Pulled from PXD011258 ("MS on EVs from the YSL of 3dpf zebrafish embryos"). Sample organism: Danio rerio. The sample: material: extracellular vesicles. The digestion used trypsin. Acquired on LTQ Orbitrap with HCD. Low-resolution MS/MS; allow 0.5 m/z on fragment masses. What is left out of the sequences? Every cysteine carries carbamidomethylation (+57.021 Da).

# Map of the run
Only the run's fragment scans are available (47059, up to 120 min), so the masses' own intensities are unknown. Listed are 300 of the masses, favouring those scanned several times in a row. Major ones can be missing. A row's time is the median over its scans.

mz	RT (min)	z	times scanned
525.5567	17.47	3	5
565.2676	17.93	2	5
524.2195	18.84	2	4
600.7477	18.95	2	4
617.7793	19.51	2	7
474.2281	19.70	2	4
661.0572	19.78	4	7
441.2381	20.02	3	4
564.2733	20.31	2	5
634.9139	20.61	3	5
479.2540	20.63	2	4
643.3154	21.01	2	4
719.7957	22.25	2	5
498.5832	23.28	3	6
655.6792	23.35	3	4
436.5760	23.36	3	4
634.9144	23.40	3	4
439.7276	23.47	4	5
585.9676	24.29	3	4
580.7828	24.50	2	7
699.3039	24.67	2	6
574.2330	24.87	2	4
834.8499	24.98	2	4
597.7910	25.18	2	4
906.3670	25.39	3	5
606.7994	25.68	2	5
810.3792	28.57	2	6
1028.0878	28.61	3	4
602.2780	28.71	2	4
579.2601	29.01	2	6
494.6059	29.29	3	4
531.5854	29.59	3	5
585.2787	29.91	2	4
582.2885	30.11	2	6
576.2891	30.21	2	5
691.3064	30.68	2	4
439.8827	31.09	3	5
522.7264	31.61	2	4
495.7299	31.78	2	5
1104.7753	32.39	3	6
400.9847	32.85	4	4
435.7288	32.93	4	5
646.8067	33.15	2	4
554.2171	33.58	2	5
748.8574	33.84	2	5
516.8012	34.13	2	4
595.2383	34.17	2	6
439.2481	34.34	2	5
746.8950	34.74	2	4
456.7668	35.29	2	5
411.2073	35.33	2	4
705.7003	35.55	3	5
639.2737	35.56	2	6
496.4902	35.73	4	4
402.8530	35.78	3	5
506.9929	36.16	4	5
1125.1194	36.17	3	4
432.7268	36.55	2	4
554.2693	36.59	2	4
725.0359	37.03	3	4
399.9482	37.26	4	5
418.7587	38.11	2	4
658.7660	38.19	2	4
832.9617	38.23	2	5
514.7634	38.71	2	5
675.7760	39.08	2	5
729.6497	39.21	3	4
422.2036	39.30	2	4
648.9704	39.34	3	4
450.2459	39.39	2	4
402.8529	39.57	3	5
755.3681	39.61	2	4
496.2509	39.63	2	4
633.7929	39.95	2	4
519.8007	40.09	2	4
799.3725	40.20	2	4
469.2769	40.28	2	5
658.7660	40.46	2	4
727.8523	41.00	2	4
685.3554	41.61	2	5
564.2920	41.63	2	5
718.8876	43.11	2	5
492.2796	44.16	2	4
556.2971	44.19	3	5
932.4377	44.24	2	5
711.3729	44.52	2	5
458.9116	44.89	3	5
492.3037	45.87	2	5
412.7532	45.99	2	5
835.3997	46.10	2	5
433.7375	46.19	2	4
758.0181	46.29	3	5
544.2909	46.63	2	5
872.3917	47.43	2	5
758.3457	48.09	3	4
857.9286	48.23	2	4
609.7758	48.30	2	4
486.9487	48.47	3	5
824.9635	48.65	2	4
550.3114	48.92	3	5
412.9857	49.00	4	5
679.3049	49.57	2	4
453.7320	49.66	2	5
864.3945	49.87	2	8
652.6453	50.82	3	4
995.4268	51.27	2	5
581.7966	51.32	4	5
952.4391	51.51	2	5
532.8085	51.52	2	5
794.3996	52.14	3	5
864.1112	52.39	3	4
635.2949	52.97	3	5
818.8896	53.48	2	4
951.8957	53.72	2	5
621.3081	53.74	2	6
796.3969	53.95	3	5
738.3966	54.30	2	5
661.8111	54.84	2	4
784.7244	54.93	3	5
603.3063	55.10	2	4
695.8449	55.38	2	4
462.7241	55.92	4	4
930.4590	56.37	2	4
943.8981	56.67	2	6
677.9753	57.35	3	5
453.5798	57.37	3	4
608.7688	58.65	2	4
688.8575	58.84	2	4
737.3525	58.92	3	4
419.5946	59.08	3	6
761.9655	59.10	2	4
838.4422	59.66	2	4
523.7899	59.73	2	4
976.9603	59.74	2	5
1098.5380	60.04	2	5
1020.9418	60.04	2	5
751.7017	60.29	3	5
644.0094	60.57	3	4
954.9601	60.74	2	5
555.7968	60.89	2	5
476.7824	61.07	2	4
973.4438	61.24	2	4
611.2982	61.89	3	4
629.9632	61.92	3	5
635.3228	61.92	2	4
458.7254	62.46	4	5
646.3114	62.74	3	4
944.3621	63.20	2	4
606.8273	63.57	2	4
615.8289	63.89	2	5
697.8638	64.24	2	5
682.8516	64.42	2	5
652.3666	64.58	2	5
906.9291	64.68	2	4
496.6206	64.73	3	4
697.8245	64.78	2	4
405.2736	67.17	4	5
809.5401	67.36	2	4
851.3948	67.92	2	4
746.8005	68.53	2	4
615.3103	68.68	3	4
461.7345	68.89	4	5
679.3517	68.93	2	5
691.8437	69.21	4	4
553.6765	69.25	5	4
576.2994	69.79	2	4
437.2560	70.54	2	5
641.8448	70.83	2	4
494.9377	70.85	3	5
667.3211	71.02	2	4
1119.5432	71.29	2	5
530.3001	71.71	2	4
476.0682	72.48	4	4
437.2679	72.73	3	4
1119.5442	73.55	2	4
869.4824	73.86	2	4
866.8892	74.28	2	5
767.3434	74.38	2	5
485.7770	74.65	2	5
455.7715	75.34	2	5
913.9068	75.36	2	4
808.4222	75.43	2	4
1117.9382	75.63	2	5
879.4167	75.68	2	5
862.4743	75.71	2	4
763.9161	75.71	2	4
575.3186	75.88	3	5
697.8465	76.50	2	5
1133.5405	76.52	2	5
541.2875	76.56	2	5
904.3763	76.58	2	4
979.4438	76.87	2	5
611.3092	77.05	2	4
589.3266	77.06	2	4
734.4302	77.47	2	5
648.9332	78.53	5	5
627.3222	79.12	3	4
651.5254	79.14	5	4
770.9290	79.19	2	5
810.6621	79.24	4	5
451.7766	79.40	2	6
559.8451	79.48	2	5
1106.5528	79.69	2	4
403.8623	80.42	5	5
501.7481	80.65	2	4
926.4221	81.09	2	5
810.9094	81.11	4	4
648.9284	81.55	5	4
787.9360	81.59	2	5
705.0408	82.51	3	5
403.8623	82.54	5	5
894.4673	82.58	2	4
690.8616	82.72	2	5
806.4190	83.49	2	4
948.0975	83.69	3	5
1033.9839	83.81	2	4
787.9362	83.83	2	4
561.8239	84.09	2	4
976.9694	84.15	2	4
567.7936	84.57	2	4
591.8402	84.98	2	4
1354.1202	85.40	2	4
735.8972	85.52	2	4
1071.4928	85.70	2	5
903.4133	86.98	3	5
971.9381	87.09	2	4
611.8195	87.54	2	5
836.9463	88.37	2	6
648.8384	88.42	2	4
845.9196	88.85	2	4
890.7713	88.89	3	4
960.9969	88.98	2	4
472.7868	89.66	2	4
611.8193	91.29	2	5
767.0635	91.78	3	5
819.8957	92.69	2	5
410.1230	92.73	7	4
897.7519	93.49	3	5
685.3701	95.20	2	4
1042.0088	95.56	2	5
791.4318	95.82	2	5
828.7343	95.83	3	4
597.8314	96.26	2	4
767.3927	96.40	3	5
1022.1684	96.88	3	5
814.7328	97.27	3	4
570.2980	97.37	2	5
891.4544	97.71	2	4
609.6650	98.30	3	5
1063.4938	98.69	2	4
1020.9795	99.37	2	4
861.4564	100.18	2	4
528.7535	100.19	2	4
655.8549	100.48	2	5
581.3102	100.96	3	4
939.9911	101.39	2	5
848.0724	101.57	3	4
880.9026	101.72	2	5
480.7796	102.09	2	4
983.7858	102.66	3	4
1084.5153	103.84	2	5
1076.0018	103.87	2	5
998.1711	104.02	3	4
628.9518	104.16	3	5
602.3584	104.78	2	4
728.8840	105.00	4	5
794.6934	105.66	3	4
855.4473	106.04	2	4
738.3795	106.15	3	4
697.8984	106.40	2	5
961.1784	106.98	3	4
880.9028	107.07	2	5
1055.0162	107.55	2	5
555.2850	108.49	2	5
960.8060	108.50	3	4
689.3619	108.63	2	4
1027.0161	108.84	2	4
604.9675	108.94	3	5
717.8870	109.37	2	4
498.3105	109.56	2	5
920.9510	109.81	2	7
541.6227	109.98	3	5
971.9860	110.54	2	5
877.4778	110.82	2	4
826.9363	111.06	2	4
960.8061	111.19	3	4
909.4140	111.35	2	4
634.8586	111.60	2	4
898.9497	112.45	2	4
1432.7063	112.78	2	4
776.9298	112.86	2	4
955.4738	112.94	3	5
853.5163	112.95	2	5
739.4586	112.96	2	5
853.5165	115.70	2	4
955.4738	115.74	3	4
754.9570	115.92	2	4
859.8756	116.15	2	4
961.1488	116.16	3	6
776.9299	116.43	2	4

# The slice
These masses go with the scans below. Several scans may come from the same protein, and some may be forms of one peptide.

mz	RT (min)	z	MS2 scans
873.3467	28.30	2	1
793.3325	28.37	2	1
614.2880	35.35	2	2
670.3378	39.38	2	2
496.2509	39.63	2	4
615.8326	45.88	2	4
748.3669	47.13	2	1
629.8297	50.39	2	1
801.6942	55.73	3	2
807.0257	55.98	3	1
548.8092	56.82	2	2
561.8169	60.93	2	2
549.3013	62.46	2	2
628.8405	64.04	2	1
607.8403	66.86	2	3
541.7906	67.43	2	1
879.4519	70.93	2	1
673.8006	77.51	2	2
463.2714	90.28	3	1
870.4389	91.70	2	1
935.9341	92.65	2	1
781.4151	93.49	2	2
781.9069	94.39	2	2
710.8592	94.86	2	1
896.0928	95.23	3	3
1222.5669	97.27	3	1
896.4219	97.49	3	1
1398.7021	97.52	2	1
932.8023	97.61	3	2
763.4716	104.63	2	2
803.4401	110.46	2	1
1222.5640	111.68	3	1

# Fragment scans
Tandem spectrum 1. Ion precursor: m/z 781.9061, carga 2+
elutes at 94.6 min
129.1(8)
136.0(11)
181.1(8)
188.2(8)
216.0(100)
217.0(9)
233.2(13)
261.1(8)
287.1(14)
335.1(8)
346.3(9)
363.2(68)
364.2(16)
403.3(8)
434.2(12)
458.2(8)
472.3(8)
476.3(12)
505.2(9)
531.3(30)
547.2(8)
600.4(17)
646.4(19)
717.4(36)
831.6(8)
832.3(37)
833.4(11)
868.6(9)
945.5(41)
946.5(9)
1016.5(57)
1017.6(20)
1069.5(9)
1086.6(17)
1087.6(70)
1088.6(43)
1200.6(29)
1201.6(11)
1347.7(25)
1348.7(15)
Peak labels: [(129.1, "y1-H2O"), (188.2, "a2"), (216.0, "b2"), (335.1, "a3"), (346.3, "b3-NH3"), (363.2, "b3"), (364.2, "b3+i"), (458.2, "b4-H2O"), (476.3, "b4"), (531.3, "y5"), (547.2, "b5"), (600.4, "b6-H2O"), (646.4, "y6"), (717.4, "y7"), (832.3, "y8"), (833.4, "y8+i"), (945.5, "y9"), (946.5, "y9+i"), (1016.5, "y10"), (1017.6, "y10+i"), (1069.5, "y11-H2O"), (1087.6, "y11"), (1088.6, "y11+i"), (1200.6, "y12"), (1201.6, "y12+i"), (1347.7, "y13"), (1348.7, "y13+i")]
Top candidate: SQFIAALDAN[Deamidated]GLDVK, 98%
From: Apolipoprotein Bb, tandem duplicate 1 isoform X1 (apobb.1, A0A8M2B7H0)

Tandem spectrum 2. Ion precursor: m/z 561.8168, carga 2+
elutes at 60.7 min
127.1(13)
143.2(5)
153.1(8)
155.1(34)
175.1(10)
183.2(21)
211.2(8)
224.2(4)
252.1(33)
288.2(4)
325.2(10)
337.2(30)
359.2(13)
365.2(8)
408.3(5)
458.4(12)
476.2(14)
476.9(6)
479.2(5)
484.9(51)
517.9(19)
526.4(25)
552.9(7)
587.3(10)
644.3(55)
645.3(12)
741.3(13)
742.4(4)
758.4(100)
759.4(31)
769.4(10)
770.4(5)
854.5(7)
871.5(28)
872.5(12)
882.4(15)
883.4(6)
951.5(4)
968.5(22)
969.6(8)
Peak labels: [(127.1, "a2"), (155.1, "b2"), (175.1, "y1"), (224.2, "a3"), (252.1, "b3"), (288.2, "y2"), (337.2, "a4"), (359.2, "y3"), (365.2, "b4"), (458.4, "y4"), (479.2, "b5"), (484.9, "y9(2+)"), (552.9, "parent-H2O(2+)"), (587.3, "y5"), (644.3, "y6"), (645.3, "y6+i"), (741.3, "y7-NH3"), (742.4, "y7-NH3+i"), (758.4, "y7"), (759.4, "y7+i"), (854.5, "y8-NH3"), (871.5, "y8"), (872.5, "y8+i"), (951.5, "y9-NH3"), (968.5, "y9"), (969.6, "y9+i")]
Top candidate: [Delta:H(2)C(2)]-AGPLNGEVALR, 85%
From: Apolipoprotein Bb, tandem duplicate 1 isoform X1 (apobb.1, A0A8M2B7H0)

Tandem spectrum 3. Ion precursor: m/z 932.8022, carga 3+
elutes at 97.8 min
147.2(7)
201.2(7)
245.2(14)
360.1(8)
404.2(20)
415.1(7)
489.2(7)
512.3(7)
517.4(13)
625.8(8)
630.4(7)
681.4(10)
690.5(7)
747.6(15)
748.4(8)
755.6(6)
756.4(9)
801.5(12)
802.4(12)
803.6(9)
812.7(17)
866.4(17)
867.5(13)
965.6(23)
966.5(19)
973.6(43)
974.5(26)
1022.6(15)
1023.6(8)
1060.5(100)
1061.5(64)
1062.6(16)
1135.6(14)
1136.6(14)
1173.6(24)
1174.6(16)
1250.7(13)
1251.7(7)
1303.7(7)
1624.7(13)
Peak labels: [(147.2, "y1"), (201.2, "b2"), (404.2, "y4"), (512.3, "b10(2+)"), (517.4, "y5"), (625.8, "b12(2+)"), (630.4, "y6"), (681.4, "b6"), (690.5, "b13(2+)"), (747.6, "b14(2+)"), (801.5, "y8"), (812.7, "b15(2+)"), (866.4, "b8"), (965.6, "b9"), (973.6, "y10"), (974.5, "y10+i"), (1022.6, "b10"), (1023.6, "b10+i"), (1060.5, "y11"), (1061.5, "y11+i"), (1135.6, "b11"), (1173.6, "y12"), (1174.6, "y12+i"), (1250.7, "b12"), (1251.7, "b12+i")]
Top candidate: ISLEHTGQVGLDEDEISGDGNLLGSIK, 99%
From: Apolipoprotein Bb, tandem duplicate 1 isoform X1 (apobb.1, A0A8M2B7H0)

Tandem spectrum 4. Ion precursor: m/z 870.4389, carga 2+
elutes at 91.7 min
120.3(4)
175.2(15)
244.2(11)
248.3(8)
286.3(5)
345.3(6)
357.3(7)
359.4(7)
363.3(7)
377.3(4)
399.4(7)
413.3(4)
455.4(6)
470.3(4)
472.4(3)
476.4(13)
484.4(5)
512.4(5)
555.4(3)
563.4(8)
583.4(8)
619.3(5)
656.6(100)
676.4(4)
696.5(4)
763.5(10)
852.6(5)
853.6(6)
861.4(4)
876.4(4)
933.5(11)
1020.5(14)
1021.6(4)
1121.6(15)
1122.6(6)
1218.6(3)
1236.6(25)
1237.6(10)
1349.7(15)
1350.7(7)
Peak labels: [(248.3, "y2"), (363.3, "a4"), (377.3, "y3"), (476.4, "y4"), (563.4, "y5"), (619.3, "b6"), (676.4, "y6"), (763.5, "y7"), (861.4, "parent-H2O(2+)"), (876.4, "y8"), (933.5, "y9"), (1020.5, "y10"), (1021.6, "y10+i"), (1121.6, "y11"), (1122.6, "y11+i"), (1218.6, "y12-H2O"), (1236.6, "y12"), (1237.6, "y12+i"), (1349.7, "y13"), (1350.7, "y13+i")]
Top candidate: FN[Deamidated]GALDTSGLSLSVETK, 95%
From: Apolipoprotein Bb, tandem duplicate 1 isoform X1 (apobb.1, A0A8M2B7H0)

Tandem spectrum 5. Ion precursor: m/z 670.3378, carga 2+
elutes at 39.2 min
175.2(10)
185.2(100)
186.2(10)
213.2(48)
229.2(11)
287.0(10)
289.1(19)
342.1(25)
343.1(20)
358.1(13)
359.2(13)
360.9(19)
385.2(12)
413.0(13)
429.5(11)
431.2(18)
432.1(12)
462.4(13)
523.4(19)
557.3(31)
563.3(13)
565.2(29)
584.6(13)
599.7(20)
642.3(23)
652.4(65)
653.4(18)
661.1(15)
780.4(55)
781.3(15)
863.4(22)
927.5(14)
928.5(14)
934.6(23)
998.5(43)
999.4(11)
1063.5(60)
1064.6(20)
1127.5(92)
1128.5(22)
Peak labels: [(175.2, "y1"), (185.2, "a2"), (213.2, "b2"), (289.1, "y2"), (342.1, "b3"), (385.2, "a4 or y3-NH3"), (413.0, "b4"), (565.2, "y4"), (652.4, "y5"), (653.4, "y5+i"), (780.4, "y6"), (781.3, "y6+i"), (927.5, "y7"), (998.5, "y8"), (999.4, "y8+i"), (1127.5, "y9"), (1128.5, "y9+i")]
Top candidate: IVEAM[Oxidation]QSYINR, 99%
From: Apolipoprotein Bb, tandem duplicate 1 isoform X1 (apobb.1, A0A8M2B7H0)

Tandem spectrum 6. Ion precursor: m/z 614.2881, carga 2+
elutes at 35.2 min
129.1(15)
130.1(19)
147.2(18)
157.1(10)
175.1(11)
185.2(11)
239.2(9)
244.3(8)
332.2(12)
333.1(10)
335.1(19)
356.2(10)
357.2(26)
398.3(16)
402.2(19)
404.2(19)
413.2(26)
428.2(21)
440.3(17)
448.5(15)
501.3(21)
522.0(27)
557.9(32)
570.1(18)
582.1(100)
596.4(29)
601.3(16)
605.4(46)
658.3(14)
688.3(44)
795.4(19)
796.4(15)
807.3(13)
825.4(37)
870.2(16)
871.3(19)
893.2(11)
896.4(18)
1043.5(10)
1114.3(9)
Peak labels: [(157.1, "a2 or y1-H2O"), (175.1, "y1"), (185.2, "b2"), (332.2, "b3"), (335.1, "y2"), (413.2, "y6(2+)"), (557.9, "y9(2+)"), (601.3, "y4"), (605.4, "parent-H2O(2+)"), (688.3, "y5"), (807.3, "y6-H2O"), (825.4, "y6"), (896.4, "y7"), (1043.5, "y8")]
Top candidate: LAFAHSHECR, 99%
From: Apolipoprotein Bb, tandem duplicate 1 isoform X1 (apobb.1, A0A8M2B7H0)

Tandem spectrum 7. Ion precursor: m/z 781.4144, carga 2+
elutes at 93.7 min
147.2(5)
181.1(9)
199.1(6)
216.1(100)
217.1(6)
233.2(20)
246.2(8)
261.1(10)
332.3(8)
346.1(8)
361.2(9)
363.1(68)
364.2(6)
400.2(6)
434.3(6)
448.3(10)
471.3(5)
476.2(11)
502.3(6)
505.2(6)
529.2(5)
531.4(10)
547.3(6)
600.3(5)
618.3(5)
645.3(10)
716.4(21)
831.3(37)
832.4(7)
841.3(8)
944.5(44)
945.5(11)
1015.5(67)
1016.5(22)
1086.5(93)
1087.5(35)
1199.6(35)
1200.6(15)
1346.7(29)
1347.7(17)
Against scan 1, the neutral mass is about 0.98 Da lighter. The peaks in common include scan 1's b2, b3, b4, b5 and y5.
Peak labels: [(147.2, "y1"), (199.1, "b2-NH3"), (216.1, "b2"), (246.2, "y2"), (346.1, "b3-NH3"), (361.2, "y3"), (363.1, "b3"), (364.2, "b3+i"), (448.3, "a4"), (476.2, "b4"), (529.2, "b5-H2O"), (531.4, "y5"), (547.3, "b5"), (600.3, "b6-H2O"), (618.3, "b6"), (645.3, "y6"), (716.4, "y7"), (831.3, "y8"), (832.4, "y8+i"), (944.5, "y9"), (945.5, "y9+i"), (1015.5, "y10"), (1016.5, "y10+i"), (1086.5, "y11"), (1087.5, "y11+i"), (1199.6, "y12"), (1200.6, "y12+i"), (1346.7, "y13"), (1347.7, "y13+i")]
Top candidate: SQFIAALDANGLDVK, 99%
From: Apolipoprotein Bb, tandem duplicate 1 isoform X1 (apobb.1, A0A8M2B7H0)

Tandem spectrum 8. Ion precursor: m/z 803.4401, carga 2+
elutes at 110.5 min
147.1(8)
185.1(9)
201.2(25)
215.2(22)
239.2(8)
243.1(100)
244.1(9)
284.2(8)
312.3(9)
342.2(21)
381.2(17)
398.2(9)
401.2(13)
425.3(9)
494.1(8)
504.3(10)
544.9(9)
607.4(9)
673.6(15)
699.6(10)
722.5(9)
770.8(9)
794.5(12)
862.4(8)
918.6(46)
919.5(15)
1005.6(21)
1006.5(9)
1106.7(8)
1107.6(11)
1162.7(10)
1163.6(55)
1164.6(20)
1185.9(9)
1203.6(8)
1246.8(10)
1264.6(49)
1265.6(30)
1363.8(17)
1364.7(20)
Peak labels: [(147.1, "y1"), (215.2, "a2"), (243.1, "b2"), (342.2, "b3"), (381.2, "y3"), (425.3, "b4-H2O"), (544.9, "y10-H2O(2+)"), (607.4, "y5"), (673.6, "y13-H2O(2+)"), (722.5, "y6"), (794.5, "parent-H2O(2+)"), (918.6, "y8"), (919.5, "y8+i"), (1005.6, "y9"), (1006.5, "y9+i"), (1106.7, "y10"), (1163.6, "y11"), (1164.6, "y11+i"), (1264.6, "y12"), (1265.6, "y12+i"), (1363.8, "y13")]
Top candidate: IEVTGTSPVDLLSFK, 99%
From: Apolipoprotein Bb, tandem duplicate 1 isoform X1 (apobb.1, A0A8M2B7H0)

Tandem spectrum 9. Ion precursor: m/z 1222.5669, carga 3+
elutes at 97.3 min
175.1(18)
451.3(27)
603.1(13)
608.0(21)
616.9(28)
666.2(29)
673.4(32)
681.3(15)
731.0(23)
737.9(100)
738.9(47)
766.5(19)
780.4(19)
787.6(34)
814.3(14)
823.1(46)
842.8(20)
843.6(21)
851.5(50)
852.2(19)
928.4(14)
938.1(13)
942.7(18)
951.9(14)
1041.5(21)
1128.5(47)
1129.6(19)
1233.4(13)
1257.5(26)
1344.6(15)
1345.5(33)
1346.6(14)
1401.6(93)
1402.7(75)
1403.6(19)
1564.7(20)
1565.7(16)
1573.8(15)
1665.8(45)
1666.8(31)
Peak labels: [(175.1, "y1"), (451.3, "y3"), (616.9, "b11(2+)"), (666.2, "y5"), (673.4, "b12(2+) or b6"), (737.9, "b13(2+)"), (780.4, "y6"), (787.6, "b14(2+)"), (823.1, "b15(2+)"), (842.8, "b16-NH3(2+) or b16-H2O(2+)"), (851.5, "b16(2+)"), (942.7, "b18-H2O(2+)"), (951.9, "b18(2+)"), (1041.5, "y8"), (1128.5, "y9"), (1129.6, "y9+i"), (1257.5, "y10"), (1344.6, "y11"), (1345.5, "b12"), (1346.6, "b12+i"), (1401.6, "y12"), (1402.7, "y12+i"), (1564.7, "y13"), (1565.7, "y13+i"), (1573.8, "b14"), (1665.8, "y14"), (1666.8, "y14+i")]
Top candidate: LMGSHM[Oxidation]SQNTEIEVAGLSVTYGSESNFNSQYLR, 55% or LM[Oxidation]GSHMSQNTEIEVAGLSVTYGSESNFNSQYLR, 40%
From: Apolipoprotein Bb, tandem duplicate 1 isoform X1 (apobb.1, A0A8M2B7H0)

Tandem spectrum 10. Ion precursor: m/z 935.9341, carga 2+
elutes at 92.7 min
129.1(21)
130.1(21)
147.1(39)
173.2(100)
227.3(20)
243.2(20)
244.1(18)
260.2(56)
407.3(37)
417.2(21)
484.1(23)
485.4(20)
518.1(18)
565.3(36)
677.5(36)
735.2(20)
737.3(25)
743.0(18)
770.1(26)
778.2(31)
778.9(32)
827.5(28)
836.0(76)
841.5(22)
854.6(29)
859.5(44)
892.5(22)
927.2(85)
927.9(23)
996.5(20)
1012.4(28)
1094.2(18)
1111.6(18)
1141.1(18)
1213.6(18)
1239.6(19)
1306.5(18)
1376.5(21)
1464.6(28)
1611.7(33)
Peak labels: [(129.1, "y1-H2O"), (147.1, "y1"), (173.2, "a2"), (243.2, "y2-NH3"), (260.2, "y2"), (407.3, "y3"), (518.1, "b5"), (565.3, "y5"), (677.5, "y11(2+)"), (735.2, "y12(2+)"), (778.2, "y13(2+)"), (836.0, "y14(2+)"), (841.5, "y7-H2O"), (859.5, "y7"), (927.2, "parent-H2O(2+)"), (996.5, "y8"), (1012.4, "b9"), (1111.6, "y9"), (1239.6, "y10"), (1306.5, "b11"), (1376.5, "b12-NH3"), (1464.6, "b13"), (1611.7, "b14")]
Top candidate: TVDSDNQDHFFSAFLK, 99%
From: Apolipoprotein Bb, tandem duplicate 1 isoform X1 (apobb.1, A0A8M2B7H0)

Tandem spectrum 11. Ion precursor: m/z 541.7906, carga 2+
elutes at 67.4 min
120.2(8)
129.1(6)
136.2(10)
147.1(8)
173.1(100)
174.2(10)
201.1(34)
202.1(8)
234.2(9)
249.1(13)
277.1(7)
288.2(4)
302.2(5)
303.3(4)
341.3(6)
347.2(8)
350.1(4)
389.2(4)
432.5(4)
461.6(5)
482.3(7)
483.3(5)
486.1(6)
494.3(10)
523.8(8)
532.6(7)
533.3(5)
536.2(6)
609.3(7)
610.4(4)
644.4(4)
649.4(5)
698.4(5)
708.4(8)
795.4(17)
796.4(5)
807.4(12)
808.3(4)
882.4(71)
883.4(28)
Peak labels: [(120.2, "Imm-F"), (129.1, "y1-H2O"), (147.1, "y1"), (173.1, "a2"), (201.1, "b2"), (234.2, "y2"), (288.2, "b3"), (347.2, "y3"), (494.3, "y4"), (609.3, "y5"), (708.4, "y6"), (795.4, "y7"), (796.4, "y7+i"), (882.4, "y8"), (883.4, "y8+i")]
Top candidate: SLSSVDFISK, 99%
From: Apolipoprotein Bb, tandem duplicate 1 isoform X1 (apobb.1, A0A8M2B7H0)

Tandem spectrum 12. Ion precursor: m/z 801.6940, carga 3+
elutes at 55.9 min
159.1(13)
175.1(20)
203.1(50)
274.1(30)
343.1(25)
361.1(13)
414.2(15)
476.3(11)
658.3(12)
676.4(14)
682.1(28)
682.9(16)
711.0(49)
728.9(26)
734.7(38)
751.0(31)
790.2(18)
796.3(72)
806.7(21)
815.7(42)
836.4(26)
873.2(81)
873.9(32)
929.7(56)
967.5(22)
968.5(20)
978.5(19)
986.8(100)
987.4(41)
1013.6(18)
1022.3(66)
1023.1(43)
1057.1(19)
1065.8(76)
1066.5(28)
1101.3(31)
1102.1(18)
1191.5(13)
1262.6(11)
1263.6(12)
Peak labels: [(175.1, "y1"), (203.1, "b2"), (274.1, "b3"), (343.1, "b4-H2O"), (361.1, "b4"), (414.2, "b5-H2O"), (476.3, "y4"), (676.4, "y6"), (682.1, "y12(2+) or y18(3+)"), (711.0, "y19(3+)"), (734.7, "y20(3+)"), (751.0, "y13(2+)"), (815.7, "y14(2+)"), (836.4, "y7"), (873.2, "y15(2+)"), (929.7, "y16(2+)"), (967.5, "y8"), (986.8, "y17(2+)"), (1022.3, "y18(2+)"), (1065.8, "y19(2+)"), (1101.3, "y20(2+)"), (1191.5, "y10"), (1262.6, "y11")]
Top candidate: SDASANLDEHTASHMCSLSLTR, 99%
From: Apolipoprotein Bb, tandem duplicate 1 isoform X1 (apobb.1, A0A8M2B7H0)

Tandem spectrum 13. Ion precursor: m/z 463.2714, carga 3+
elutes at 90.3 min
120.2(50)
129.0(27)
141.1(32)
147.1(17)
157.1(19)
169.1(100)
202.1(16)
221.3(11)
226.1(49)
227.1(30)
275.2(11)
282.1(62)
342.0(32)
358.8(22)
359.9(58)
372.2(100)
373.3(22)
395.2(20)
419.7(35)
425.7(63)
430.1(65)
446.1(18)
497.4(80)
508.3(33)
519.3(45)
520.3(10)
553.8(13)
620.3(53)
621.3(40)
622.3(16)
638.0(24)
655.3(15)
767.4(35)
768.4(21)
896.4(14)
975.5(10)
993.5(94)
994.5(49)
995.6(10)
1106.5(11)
Peak labels: [(120.2, "Imm-F"), (129.0, "y1-H2O"), (147.1, "y1"), (275.2, "y2"), (282.1, "b3"), (372.2, "y3"), (373.3, "y3+i"), (395.2, "b4"), (425.7, "y11(3+)"), (497.4, "y8(2+)"), (519.3, "y4"), (520.3, "y4+i"), (553.8, "y9(2+)"), (620.3, "y5"), (638.0, "y11(2+)"), (767.4, "y6"), (896.4, "y7"), (975.5, "y8-H2O"), (993.5, "y8"), (994.5, "y8+i"), (1106.5, "y9")]
Top candidate: IPALPEFTFPKK, 99%
From: Apolipoprotein Bb, tandem duplicate 1 isoform X1 (apobb.1, A0A8M2B7H0)

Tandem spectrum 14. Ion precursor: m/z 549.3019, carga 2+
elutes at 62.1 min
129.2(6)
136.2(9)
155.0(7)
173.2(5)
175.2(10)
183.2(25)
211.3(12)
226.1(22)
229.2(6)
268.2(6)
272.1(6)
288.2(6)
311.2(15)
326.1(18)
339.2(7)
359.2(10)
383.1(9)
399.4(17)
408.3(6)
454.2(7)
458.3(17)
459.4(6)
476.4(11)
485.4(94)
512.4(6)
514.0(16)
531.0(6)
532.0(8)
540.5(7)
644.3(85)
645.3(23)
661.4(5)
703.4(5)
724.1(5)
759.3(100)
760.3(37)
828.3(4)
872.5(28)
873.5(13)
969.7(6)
Compared with scan 2, the neutral mass is about 25.03 Da lighter. The peaks in common include scan 2's y1, y2, y3, y4, y6 and y9(2+). Moved by the same mass: that scan's b5 to 454.2.
Peak labels: [(129.2, "b2"), (175.2, "y1"), (226.1, "b3"), (288.2, "y2"), (311.2, "a4"), (339.2, "b4"), (359.2, "y3"), (454.2, "b5"), (458.3, "y4"), (459.4, "y4+i"), (476.4, "y9-H2O(2+)"), (485.4, "y9(2+)"), (514.0, "y10(2+)"), (644.3, "y6"), (645.3, "y6+i"), (759.3, "y7"), (760.3, "y7+i"), (872.5, "y8"), (873.5, "y8+i"), (969.7, "y9")]
Top candidate: AGPLN[Deamidated]GEVALR, 98%
From: Apolipoprotein Bb, tandem duplicate 1 isoform X1 (apobb.1, A0A8M2B7H0)

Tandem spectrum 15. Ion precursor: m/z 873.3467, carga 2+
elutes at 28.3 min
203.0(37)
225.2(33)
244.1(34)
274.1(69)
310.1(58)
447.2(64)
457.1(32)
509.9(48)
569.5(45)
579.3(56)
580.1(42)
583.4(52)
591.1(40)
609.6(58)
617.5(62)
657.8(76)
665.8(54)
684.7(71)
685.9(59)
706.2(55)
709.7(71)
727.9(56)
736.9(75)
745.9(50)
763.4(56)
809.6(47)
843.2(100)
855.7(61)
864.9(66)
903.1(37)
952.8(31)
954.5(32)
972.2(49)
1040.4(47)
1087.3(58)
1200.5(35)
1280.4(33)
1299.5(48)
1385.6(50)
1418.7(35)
Relative to scan 12, this peptide measures about 657.38 Da lighter. The peaks in common include scan 12's b2 and b3. Shifted by that mass, divided by the ion's charge: scan 12's y8 to 310.1 (y2 here), y17(2+) to 657.8 (y11(2+) here), y19(2+) to 736.9 (y13(2+) here).
Peak labels: [(203.0, "b2"), (274.1, "b3"), (310.1, "y2"), (447.2, "y3"), (657.8, "y11(2+)"), (706.2, "y6"), (736.9, "y13(2+)"), (843.2, "y7"), (903.1, "b9"), (972.2, "y8"), (1040.4, "b10"), (1087.3, "y9"), (1200.5, "y10"), (1299.5, "b13"), (1385.6, "y12")]
Top candidate: SDASANLDEHTASHMC, 99%
From: Apolipoprotein Bb, tandem duplicate 1 isoform X1 (apobb.1, A0A8M2B7H0)

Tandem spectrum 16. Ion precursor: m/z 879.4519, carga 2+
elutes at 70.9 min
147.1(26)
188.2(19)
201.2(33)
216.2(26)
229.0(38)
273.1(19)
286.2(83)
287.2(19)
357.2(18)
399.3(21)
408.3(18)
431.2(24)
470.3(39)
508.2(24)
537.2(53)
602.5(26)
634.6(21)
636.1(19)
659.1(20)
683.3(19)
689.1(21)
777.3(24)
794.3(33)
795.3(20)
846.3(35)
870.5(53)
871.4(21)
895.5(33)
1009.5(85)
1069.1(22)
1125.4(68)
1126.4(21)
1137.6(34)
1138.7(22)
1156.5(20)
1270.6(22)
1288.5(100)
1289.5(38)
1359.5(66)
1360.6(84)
Peak labels: [(147.1, "y1"), (188.2, "a2"), (216.2, "b2"), (508.2, "b4"), (602.5, "y6"), (846.3, "y8"), (870.5, "parent-H2O(2+)"), (1009.5, "y9"), (1137.6, "y10"), (1138.7, "y10+i"), (1156.5, "b9")]
Top candidate: NTYEIKYEDLVATAK, 99%
From: Apolipoprotein Bb, tandem duplicate 1 isoform X1 (apobb.1, A0A8M2B7H0)

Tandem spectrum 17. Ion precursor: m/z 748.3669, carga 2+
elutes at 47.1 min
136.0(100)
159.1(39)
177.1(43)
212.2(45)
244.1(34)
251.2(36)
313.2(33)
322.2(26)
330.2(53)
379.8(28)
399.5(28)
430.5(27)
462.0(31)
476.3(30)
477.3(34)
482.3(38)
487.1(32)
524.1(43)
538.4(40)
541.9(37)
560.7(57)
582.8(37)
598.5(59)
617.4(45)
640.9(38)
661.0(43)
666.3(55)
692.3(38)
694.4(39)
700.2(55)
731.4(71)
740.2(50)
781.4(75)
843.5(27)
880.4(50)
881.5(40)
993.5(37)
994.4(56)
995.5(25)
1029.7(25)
Peak labels: [(136.0, "Imm-Y"), (159.1, "b2"), (177.1, "y2"), (322.2, "y3-H2O"), (538.4, "y5"), (666.3, "y6"), (781.4, "y7"), (880.4, "y8"), (993.5, "y9")]
Top candidate: ASAGSELVDKPTYSA, 99%
From: Apolipoprotein Bb, tandem duplicate 1 isoform X1 (apobb.1, A0A8M2B7H0)

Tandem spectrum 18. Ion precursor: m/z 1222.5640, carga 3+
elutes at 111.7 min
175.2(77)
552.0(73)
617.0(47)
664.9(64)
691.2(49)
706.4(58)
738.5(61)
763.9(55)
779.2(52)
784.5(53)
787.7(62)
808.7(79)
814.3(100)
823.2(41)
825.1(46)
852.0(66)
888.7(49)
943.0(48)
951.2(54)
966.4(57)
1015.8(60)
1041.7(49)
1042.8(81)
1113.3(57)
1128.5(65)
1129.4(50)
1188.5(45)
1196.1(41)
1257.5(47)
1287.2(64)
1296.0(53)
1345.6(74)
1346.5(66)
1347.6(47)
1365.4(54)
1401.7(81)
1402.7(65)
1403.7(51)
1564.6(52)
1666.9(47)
Peak labels: [(175.2, "y1"), (617.0, "b11(2+)"), (1041.7, "y8"), (1128.5, "y9"), (1129.4, "y9+i"), (1196.1, "b23-H2O(2+)"), (1257.5, "y10"), (1345.6, "b12"), (1346.5, "b12+i"), (1401.7, "y12"), (1402.7, "y12+i"), (1564.6, "y13")]
Top candidate: LMGSHM[Oxidation]SQNTEIEVAGLSVTYGSESNFNSQYLR, 60% or LM[Oxidation]GSHMSQNTEIEVAGLSVTYGSESNFNSQYLR, 30%
From: Apolipoprotein Bb, tandem duplicate 1 isoform X1 (apobb.1, A0A8M2B7H0)

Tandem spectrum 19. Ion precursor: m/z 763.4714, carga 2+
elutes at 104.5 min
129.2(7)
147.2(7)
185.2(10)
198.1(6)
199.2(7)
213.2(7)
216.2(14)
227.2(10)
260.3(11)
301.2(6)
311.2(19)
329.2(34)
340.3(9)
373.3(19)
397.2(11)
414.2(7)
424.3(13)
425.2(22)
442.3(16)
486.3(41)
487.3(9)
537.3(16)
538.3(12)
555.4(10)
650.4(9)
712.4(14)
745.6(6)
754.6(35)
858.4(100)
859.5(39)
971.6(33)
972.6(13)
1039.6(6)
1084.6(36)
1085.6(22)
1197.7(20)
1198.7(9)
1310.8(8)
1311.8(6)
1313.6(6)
Peak labels: [(129.2, "y1-H2O"), (147.2, "y1"), (198.1, "b2-H2O"), (199.2, "b2-NH3"), (216.2, "b2"), (260.3, "y2"), (301.2, "a3"), (311.2, "b3-H2O"), (329.2, "b3"), (414.2, "a4"), (424.3, "b4-H2O"), (425.2, "b4-NH3"), (442.3, "b4"), (486.3, "y4"), (487.3, "y4+i"), (537.3, "b5-H2O"), (555.4, "b5"), (650.4, "b6-H2O"), (754.6, "parent-H2O(2+)"), (858.4, "y7"), (859.5, "y7+i"), (971.6, "y8"), (972.6, "y8+i"), (1084.6, "y9"), (1085.6, "y9+i"), (1197.7, "y10"), (1198.7, "y10+i"), (1310.8, "y11"), (1311.8, "y11+i")]
Top candidate: QSLILLPFKPELK, 99%
From: Apolipoprotein Bb, tandem duplicate 1 isoform X1 (apobb.1, A0A8M2B7H0)

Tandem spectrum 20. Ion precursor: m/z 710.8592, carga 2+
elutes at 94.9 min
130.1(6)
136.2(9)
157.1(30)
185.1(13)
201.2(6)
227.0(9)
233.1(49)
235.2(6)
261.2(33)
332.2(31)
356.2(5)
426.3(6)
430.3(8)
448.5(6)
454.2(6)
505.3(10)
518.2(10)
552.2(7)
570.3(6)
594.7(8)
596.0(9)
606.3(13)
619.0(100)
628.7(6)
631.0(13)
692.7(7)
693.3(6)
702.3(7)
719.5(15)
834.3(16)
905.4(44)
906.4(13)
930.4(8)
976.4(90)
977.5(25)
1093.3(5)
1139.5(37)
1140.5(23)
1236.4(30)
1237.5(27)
Peak labels: [(130.1, "y1-NH3"), (136.2, "Imm-Y"), (157.1, "a2"), (185.1, "b2"), (430.3, "y3-H2O"), (505.3, "y4"), (606.3, "y5"), (619.0, "y11(2+)"), (719.5, "y6"), (834.3, "y7"), (905.4, "y8"), (906.4, "y8+i"), (976.4, "y9"), (977.5, "y9+i"), (1139.5, "y10"), (1140.5, "y10+i"), (1236.4, "y11"), (1237.5, "y11+i")]
Top candidate: ALPYAADLTGS[Formyl]WK, 85%
From: Apolipoprotein Bb, tandem duplicate 1 isoform X1 (apobb.1, A0A8M2B7H0)

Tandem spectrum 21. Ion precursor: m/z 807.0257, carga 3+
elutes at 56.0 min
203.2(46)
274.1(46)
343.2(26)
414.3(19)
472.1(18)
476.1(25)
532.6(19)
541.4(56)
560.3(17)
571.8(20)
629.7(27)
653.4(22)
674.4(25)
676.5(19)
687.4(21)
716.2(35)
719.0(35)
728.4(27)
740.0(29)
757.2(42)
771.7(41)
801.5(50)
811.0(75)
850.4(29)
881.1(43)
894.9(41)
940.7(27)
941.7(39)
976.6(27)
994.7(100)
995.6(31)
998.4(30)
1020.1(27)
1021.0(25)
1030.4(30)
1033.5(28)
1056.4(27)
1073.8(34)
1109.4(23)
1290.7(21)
Compared with scan 12, the neutral mass is about 16.00 Da heavier. Recurring here: scan 12's b2, b3, y4 and y6. Moved by the same mass, divided by the ion's charge: that scan's y15(2+) to 881.1, y17(2+) to 994.7, y18(2+) to 1030.4, y19(2+) to 1073.8, y19(3+) to 716.2.
Peak labels: [(203.2, "b2"), (274.1, "b3"), (343.2, "b4-H2O"), (414.3, "b5-H2O"), (476.1, "y4"), (676.5, "y6"), (687.4, "y18(3+)"), (716.2, "y19(3+)"), (719.0, "b14(2+)"), (740.0, "y20(3+)"), (757.2, "b8-NH3"), (881.1, "y15(2+)"), (994.7, "y17(2+)"), (1030.4, "y18(2+)"), (1073.8, "y19(2+)"), (1109.4, "y20(2+)")]
Top candidate: SDASANLDEHTASHM[Oxidation]CSLSLTR, 90%
From: Apolipoprotein Bb, tandem duplicate 1 isoform X1 (apobb.1, A0A8M2B7H0)

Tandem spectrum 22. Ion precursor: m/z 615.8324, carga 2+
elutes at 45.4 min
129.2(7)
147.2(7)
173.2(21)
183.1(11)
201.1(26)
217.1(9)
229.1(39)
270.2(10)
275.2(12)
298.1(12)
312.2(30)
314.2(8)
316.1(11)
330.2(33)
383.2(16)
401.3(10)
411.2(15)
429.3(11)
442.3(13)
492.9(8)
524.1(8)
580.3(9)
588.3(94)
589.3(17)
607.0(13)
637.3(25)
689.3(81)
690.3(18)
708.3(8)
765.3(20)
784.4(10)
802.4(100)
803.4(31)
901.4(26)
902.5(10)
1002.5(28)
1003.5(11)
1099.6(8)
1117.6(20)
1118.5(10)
Peak labels: [(129.2, "y1-H2O"), (147.2, "y1"), (201.1, "a2"), (229.1, "b2"), (275.2, "y2"), (312.2, "b3-H2O"), (330.2, "b3"), (401.3, "a4"), (411.2, "b4-H2O"), (429.3, "b4"), (442.3, "y8-H2O(2+)"), (492.9, "y9-H2O(2+)"), (524.1, "b5-H2O"), (588.3, "y5"), (589.3, "y5+i"), (607.0, "parent-H2O(2+)"), (689.3, "y6"), (690.3, "y6+i"), (784.4, "y7-H2O"), (802.4, "y7"), (803.4, "y7+i"), (901.4, "y8"), (902.5, "y8+i"), (1002.5, "y9"), (1003.5, "y9+i"), (1099.6, "y10-H2O"), (1117.6, "y10"), (1118.5, "y10+i")]
Top candidate: IDTVLTPSEQK, 99%
From: Apolipoprotein Bb, tandem duplicate 1 isoform X1 (apobb.1, A0A8M2B7H0)

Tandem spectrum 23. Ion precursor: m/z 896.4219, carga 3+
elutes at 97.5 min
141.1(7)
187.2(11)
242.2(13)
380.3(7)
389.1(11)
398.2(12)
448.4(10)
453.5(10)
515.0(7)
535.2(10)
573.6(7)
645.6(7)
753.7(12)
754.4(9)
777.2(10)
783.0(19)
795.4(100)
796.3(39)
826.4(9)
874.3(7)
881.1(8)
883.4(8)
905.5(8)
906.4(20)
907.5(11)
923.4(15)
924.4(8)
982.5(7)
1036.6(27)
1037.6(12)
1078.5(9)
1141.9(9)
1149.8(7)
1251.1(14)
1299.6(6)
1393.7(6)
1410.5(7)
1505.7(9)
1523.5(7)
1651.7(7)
Peak labels: [(187.2, "b2"), (242.2, "y2-H2O"), (389.1, "b4"), (398.2, "y7(2+)"), (448.4, "y4"), (535.2, "y5"), (795.4, "y7"), (796.3, "y7+i"), (826.4, "b15(2+)"), (905.5, "y8-H2O"), (906.4, "b9-H2O or y8-NH3"), (923.4, "y8"), (1036.6, "y9"), (1037.6, "y9+i"), (1251.1, "y22(2+)"), (1299.6, "y23-H2O(2+)"), (1393.7, "b13-NH3"), (1410.5, "b13"), (1505.7, "b14-H2O"), (1523.5, "b14"), (1651.7, "b15")]
Top candidate: AN[Deamidated]SDDGTYVHDFSLQLQPYSTSLK, 85%
From: Apolipoprotein Bb, tandem duplicate 1 isoform X1 (apobb.1, A0A8M2B7H0)

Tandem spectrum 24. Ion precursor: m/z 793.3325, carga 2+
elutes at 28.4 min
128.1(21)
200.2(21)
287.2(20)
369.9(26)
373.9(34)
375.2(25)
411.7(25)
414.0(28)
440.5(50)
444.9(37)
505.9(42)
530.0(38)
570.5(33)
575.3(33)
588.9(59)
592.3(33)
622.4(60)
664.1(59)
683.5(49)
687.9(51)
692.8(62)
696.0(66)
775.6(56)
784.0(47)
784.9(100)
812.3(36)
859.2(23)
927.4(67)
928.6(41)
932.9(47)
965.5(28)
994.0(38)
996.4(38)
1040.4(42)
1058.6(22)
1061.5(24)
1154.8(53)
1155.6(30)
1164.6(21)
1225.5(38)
Relative to scan 15, this peptide measures about 160.03 Da lighter. Shifted by that mass: scan 15's y3 to 287.2 (y2 here), y7 to 683.5 (y6 here), y8 to 812.3 (y7 here), y9 to 927.4 (y8 here), y10 to 1040.4 (y9 here).
Peak labels: [(287.2, "y2"), (414.0, "b5-H2O"), (683.5, "y6"), (812.3, "y7"), (927.4, "y8"), (1040.4, "y9"), (1225.5, "y11")]
Top candidate: SDASANLDEHTASHM, 99%
From: Apolipoprotein Bb, tandem duplicate 1 isoform X1 (apobb.1, A0A8M2B7H0)

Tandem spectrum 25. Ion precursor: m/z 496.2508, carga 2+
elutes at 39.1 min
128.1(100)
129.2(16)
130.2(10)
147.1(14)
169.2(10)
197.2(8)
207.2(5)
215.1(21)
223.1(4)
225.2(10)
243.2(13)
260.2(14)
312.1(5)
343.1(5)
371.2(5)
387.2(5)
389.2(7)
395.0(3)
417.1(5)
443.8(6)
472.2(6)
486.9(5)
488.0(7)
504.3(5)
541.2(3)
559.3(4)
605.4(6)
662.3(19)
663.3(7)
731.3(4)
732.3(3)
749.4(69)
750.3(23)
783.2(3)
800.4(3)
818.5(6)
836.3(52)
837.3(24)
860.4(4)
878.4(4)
Peak labels: [(128.1, "a1"), (147.1, "y1"), (215.1, "a2"), (225.2, "b2-H2O"), (243.2, "b2"), (260.2, "y2"), (312.1, "b3-H2O"), (371.2, "y3-H2O"), (387.2, "b4"), (389.2, "y3"), (504.3, "y4"), (605.4, "y5"), (662.3, "y6"), (663.3, "y6+i"), (731.3, "y7-H2O"), (749.4, "y7"), (750.3, "y7+i"), (818.5, "y8-H2O"), (836.3, "y8"), (837.3, "y8+i")]
Top candidate: [Acetyl]-LSSGTDELK, 85%
From: Apolipoprotein Bb, tandem duplicate 1 isoform X1 (apobb.1, A0A8M2B7H0)

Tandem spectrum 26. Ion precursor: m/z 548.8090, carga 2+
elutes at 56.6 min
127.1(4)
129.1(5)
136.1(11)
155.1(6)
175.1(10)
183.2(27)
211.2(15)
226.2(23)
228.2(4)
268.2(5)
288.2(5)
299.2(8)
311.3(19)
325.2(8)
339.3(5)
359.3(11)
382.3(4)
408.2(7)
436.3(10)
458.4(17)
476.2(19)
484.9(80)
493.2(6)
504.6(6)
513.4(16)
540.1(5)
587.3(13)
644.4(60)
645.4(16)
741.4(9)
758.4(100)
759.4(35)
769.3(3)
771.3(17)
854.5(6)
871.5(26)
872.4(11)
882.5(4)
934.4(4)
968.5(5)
Against scan 14, this peptide measures about 0.99 Da lighter. The peaks in common include that scan's b3, b4, y1, y2, y3, y4, y6 and y9(2+).
Peak labels: [(129.1, "b2"), (175.1, "y1"), (226.2, "b3"), (288.2, "y2"), (311.3, "a4"), (339.3, "b4"), (359.3, "y3"), (436.3, "y8(2+) or b5-NH3"), (458.4, "y4"), (484.9, "y9(2+)"), (493.2, "b6-NH3"), (513.4, "y10(2+)"), (587.3, "y5"), (644.4, "y6"), (645.4, "y6+i"), (741.4, "y7-NH3"), (758.4, "y7"), (759.4, "y7+i"), (854.5, "y8-NH3"), (871.5, "y8"), (872.4, "y8+i"), (968.5, "y9")]
Top candidate: AGPLNGEVALR, 99%
From: Apolipoprotein Bb, tandem duplicate 1 isoform X1 (apobb.1, A0A8M2B7H0)

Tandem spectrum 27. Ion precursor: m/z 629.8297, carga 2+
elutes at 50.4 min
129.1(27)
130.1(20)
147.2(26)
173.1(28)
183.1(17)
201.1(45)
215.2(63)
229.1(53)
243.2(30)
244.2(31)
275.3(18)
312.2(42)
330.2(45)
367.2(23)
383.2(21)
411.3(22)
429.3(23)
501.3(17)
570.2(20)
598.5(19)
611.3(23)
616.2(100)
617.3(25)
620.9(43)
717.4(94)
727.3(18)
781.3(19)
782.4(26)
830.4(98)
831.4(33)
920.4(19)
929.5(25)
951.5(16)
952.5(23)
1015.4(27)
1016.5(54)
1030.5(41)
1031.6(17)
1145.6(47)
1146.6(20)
Against scan 22, this peptide measures about 27.99 Da heavier. Shared peaks include scan 22's b2, b3, b4, y1 and y2. Shifted by that mass: that scan's y5 to 616.2, y6 to 717.4, y7 to 830.4, y8 to 929.5, y9 to 1030.5.
Peak labels: [(129.1, "y1-H2O"), (147.2, "y1"), (201.1, "a2"), (229.1, "b2"), (275.3, "y2"), (312.2, "b3-H2O"), (330.2, "b3"), (411.3, "b4-H2O"), (429.3, "b4"), (501.3, "y4-H2O"), (616.2, "y5"), (617.3, "y5+i"), (620.9, "parent-H2O(2+)"), (717.4, "y6"), (830.4, "y7"), (831.4, "y7+i"), (929.5, "y8"), (1030.5, "y9"), (1031.6, "y9+i"), (1145.6, "y10"), (1146.6, "y10+i")]
Top candidate: IDTVLTPS[Formyl]EQK, 85%
From: Apolipoprotein Bb, tandem duplicate 1 isoform X1 (apobb.1, A0A8M2B7H0)

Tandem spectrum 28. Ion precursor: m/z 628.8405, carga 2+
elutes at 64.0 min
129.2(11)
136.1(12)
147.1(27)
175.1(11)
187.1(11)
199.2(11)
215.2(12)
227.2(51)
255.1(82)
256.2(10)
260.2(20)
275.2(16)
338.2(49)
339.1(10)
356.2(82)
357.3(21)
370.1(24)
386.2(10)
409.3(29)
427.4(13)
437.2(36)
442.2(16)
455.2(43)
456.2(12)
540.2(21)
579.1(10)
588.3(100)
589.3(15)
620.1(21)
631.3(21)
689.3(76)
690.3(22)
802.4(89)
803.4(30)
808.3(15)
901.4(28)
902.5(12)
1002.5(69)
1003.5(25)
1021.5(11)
Against scan 22, this peptide measures about 26.02 Da heavier. Shared peaks include that scan's y1, y2, y5, y6, y7, y8 and y9. Moved by the same mass: scan 22's b2 to 255.1, b3 to 356.2, b4 to 455.2.
Peak labels: [(147.1, "y1"), (227.2, "a2"), (255.1, "b2"), (275.2, "y2"), (338.2, "b3-H2O"), (356.2, "b3"), (357.3, "b3+i"), (386.2, "y3-H2O"), (437.2, "b4-H2O"), (442.2, "y8-H2O(2+)"), (455.2, "b4"), (456.2, "b4+i"), (588.3, "y5"), (589.3, "y5+i"), (620.1, "parent-H2O(2+)"), (689.3, "y6"), (690.3, "y6+i"), (802.4, "y7"), (803.4, "y7+i"), (901.4, "y8"), (902.5, "y8+i"), (1002.5, "y9"), (1003.5, "y9+i")]
Top candidate: [Delta:H(2)C(2)]-IDTVLTPSEQK, 85%
From: Apolipoprotein Bb, tandem duplicate 1 isoform X1 (apobb.1, A0A8M2B7H0)

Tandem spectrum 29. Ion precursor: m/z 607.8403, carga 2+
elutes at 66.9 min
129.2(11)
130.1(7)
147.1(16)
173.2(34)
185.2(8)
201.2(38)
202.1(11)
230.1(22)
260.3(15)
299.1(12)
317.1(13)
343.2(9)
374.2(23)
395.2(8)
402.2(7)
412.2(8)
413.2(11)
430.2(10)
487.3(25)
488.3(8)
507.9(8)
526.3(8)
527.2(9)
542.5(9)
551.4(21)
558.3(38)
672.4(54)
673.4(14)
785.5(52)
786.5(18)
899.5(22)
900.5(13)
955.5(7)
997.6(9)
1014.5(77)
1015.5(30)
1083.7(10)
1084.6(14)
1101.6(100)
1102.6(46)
Peak labels: [(129.2, "y1-H2O"), (147.1, "y1"), (173.2, "a2"), (201.2, "b2"), (260.3, "y2"), (299.1, "b3-NH3"), (374.2, "y3"), (402.2, "a4"), (412.2, "b4-H2O"), (413.2, "b4-NH3"), (430.2, "b4"), (487.3, "y4"), (488.3, "y4+i"), (507.9, "y9(2+)"), (526.3, "b5-NH3"), (551.4, "y10(2+)"), (558.3, "y5"), (672.4, "y6"), (673.4, "y6+i"), (785.5, "y7"), (786.5, "y7+i"), (899.5, "y8"), (900.5, "y8+i"), (955.5, "b9"), (997.6, "y9-NH3"), (1014.5, "y9"), (1015.5, "y9+i"), (1084.6, "y10-NH3"), (1101.6, "y10"), (1102.6, "y10+i")]
Top candidate: ISN[Deamidated]NLNALNIK, 55% or ISNN[Deamidated]LNALNIK, 40%
From: Apolipoprotein Bb, tandem duplicate 1 isoform X1 (apobb.1, A0A8M2B7H0)

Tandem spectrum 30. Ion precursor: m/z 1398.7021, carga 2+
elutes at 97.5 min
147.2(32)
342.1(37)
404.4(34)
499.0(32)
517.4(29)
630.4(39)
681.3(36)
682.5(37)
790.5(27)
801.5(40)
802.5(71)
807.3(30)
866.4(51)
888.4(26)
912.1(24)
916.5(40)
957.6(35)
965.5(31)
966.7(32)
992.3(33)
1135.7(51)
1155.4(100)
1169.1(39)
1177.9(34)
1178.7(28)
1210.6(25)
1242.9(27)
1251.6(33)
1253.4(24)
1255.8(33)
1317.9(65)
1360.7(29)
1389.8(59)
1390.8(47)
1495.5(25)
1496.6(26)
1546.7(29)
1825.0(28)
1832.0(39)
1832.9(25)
Same neutral mass as scan 3, in a different charge state and at about the same time. Shared peaks include that scan's b8, b9, b11, y1, y4, y5, y6 and y8.
Peak labels: [(147.2, "y1"), (404.4, "y4"), (517.4, "y5"), (630.4, "y6"), (681.3, "b6"), (801.5, "y8"), (866.4, "b8"), (888.4, "y17(2+)"), (916.5, "y9"), (965.5, "b9"), (1135.7, "b11"), (1177.9, "y23(2+)"), (1389.8, "parent-H2O(2+)"), (1546.7, "y15"), (1832.0, "y18"), (1832.9, "y18+i")]
Top candidate: ISLEHTGQVGLDEDEISGDGNLLGSIK, 99%
From: Apolipoprotein Bb, tandem duplicate 1 isoform X1 (apobb.1, A0A8M2B7H0)

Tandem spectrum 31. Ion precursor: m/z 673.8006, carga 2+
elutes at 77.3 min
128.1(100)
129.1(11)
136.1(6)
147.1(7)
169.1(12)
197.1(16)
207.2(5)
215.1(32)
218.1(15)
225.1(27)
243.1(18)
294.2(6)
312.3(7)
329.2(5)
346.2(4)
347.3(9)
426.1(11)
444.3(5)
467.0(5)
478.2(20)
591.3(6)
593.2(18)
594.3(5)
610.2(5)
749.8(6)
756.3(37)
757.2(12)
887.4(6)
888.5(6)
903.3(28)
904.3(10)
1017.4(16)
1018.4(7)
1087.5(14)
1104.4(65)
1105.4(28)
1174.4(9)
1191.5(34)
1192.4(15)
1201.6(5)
Peak labels: [(128.1, "a1"), (136.1, "Imm-Y"), (147.1, "y1"), (215.1, "a2"), (218.1, "y2"), (225.1, "b2-H2O"), (243.1, "b2"), (312.3, "b3-H2O"), (329.2, "y3-H2O"), (347.3, "y3"), (426.1, "b4-H2O"), (444.3, "b4"), (478.2, "y4"), (591.3, "b5"), (593.2, "y5"), (594.3, "y5+i"), (756.3, "y6"), (757.2, "y6+i"), (903.3, "y7"), (904.3, "y7+i"), (1017.4, "y8"), (1018.4, "y8+i"), (1087.5, "y9-NH3"), (1104.4, "y9"), (1105.4, "y9+i"), (1174.4, "y10-NH3"), (1191.5, "y10"), (1192.4, "y10+i")]
Top candidate: [Acetyl]-LSSNFYDMEAK, 85%
From: Apolipoprotein Bb, tandem duplicate 1 isoform X1 (apobb.1, A0A8M2B7H0)

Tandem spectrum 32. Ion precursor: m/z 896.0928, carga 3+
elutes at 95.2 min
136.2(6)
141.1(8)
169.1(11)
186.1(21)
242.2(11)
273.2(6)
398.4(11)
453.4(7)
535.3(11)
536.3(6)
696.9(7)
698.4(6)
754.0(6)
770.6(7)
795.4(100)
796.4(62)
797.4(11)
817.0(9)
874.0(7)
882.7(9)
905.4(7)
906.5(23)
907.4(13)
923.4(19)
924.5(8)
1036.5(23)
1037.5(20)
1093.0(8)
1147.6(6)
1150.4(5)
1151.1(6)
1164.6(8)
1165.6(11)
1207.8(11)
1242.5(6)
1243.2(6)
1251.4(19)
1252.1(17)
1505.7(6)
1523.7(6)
Compared with scan 23, this peptide measures about 0.99 Da lighter. Recurring here: scan 23's y5, y7, y7(2+), y8, y9 and y22(2+).
Peak labels: [(136.2, "Imm-Y"), (169.1, "b2-NH3"), (186.1, "b2"), (242.2, "y2-H2O"), (273.2, "b3"), (398.4, "y7(2+)"), (535.3, "y5"), (698.4, "y6"), (795.4, "y7"), (796.4, "y7+i"), (817.0, "b15-H2O(2+)"), (882.7, "y15(2+) or b16(2+)"), (906.5, "y8-NH3"), (907.4, "y8-NH3+i"), (923.4, "y8"), (924.5, "y8+i"), (1036.5, "y9"), (1093.0, "y19(2+)"), (1147.6, "y10-NH3"), (1150.4, "y20(2+)"), (1164.6, "y10"), (1207.8, "y21(2+)"), (1251.4, "y22(2+)"), (1505.7, "b14-NH3")]
Top candidate: ANSDDGTYVHDFSLQLQPYSTSLK, 90%
From: Apolipoprotein Bb, tandem duplicate 1 isoform X1 (apobb.1, A0A8M2B7H0)

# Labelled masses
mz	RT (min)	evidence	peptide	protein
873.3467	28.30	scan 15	SDASANLDEHTASHMC	apobb.1
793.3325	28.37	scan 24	SDASANLDEHTASHM	apobb.1
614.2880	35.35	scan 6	LAFAHSHECR	apobb.1
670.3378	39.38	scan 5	IVEAM[Oxidation]QSYINR	apobb.1
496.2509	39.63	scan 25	[Acetyl]-LSSGTDELK	apobb.1
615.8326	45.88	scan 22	IDTVLTPSEQK	apobb.1
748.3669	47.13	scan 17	ASAGSELVDKPTYSA	apobb.1
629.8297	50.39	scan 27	IDTVLTPS[Formyl]EQK	apobb.1
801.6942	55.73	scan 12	SDASANLDEHTASHMCSLSLTR	apobb.1
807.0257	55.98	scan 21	SDASANLDEHTASHM[Oxidation]CSLSLTR	apobb.1
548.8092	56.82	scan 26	AGPLNGEVALR	apobb.1
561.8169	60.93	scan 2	[Delta:H(2)C(2)]-AGPLNGEVALR	apobb.1
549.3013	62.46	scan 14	AGPLN[Deamidated]GEVALR	apobb.1
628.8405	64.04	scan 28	[Delta:H(2)C(2)]-IDTVLTPSEQK	apobb.1
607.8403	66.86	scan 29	ISN[Deamidated]NLNALNIK (site uncertain)	apobb.1
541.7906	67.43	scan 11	SLSSVDFISK	apobb.1
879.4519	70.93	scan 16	NTYEIKYEDLVATAK	apobb.1
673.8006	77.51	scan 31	[Acetyl]-LSSNFYDMEAK	apobb.1
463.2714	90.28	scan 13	IPALPEFTFPKK	apobb.1
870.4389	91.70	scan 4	FN[Deamidated]GALDTSGLSLSVETK	apobb.1
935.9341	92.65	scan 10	TVDSDNQDHFFSAFLK	apobb.1
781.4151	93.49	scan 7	SQFIAALDANGLDVK	apobb.1
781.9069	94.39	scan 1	SQFIAALDAN[Deamidated]GLDVK	apobb.1
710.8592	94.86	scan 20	ALPYAADLTGS[Formyl]WK	apobb.1
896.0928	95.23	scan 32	ANSDDGTYVHDFSLQLQPYSTSLK	apobb.1
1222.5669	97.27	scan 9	LMGSHM[Oxidation]SQNTEIEVAGLSVTYGSESNFNSQYLR (site uncertain)	apobb.1
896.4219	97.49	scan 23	AN[Deamidated]SDDGTYVHDFSLQLQPYSTSLK	apobb.1
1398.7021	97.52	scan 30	ISLEHTGQVGLDEDEISGDGNLLGSIK	apobb.1
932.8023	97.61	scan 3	ISLEHTGQVGLDEDEISGDGNLLGSIK	apobb.1
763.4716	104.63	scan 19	QSLILLPFKPELK	apobb.1
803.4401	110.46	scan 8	IEVTGTSPVDLLSFK	apobb.1
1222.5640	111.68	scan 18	LMGSHM[Oxidation]SQNTEIEVAGLSVTYGSESNFNSQYLR (site uncertain)	apobb.1

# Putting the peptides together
- Scans 1, 2, 3, 4, 5, 6, 7, 8, 9, 10, 11, 12, 13, 14, 15, 16, 17, 18, 19, 20, 21, 22, 23, 24, 25, 26, 27, 28, 29, 30, 31 and 32: 23 peptides of Apolipoprotein Bb, tandem duplicate 1 isoform X1 (apobb.1, A0A8M2B7H0). These scans cover residues 1207-1218, 1304-1329, 1331-1345, 1407-1457, 1556-1592, 1616-1632, 1649-1693, 1702-1738, 1745-1777, 1824-1833, 1854-1864, 1906-1921 and 1953-1963 of its 3739 residues.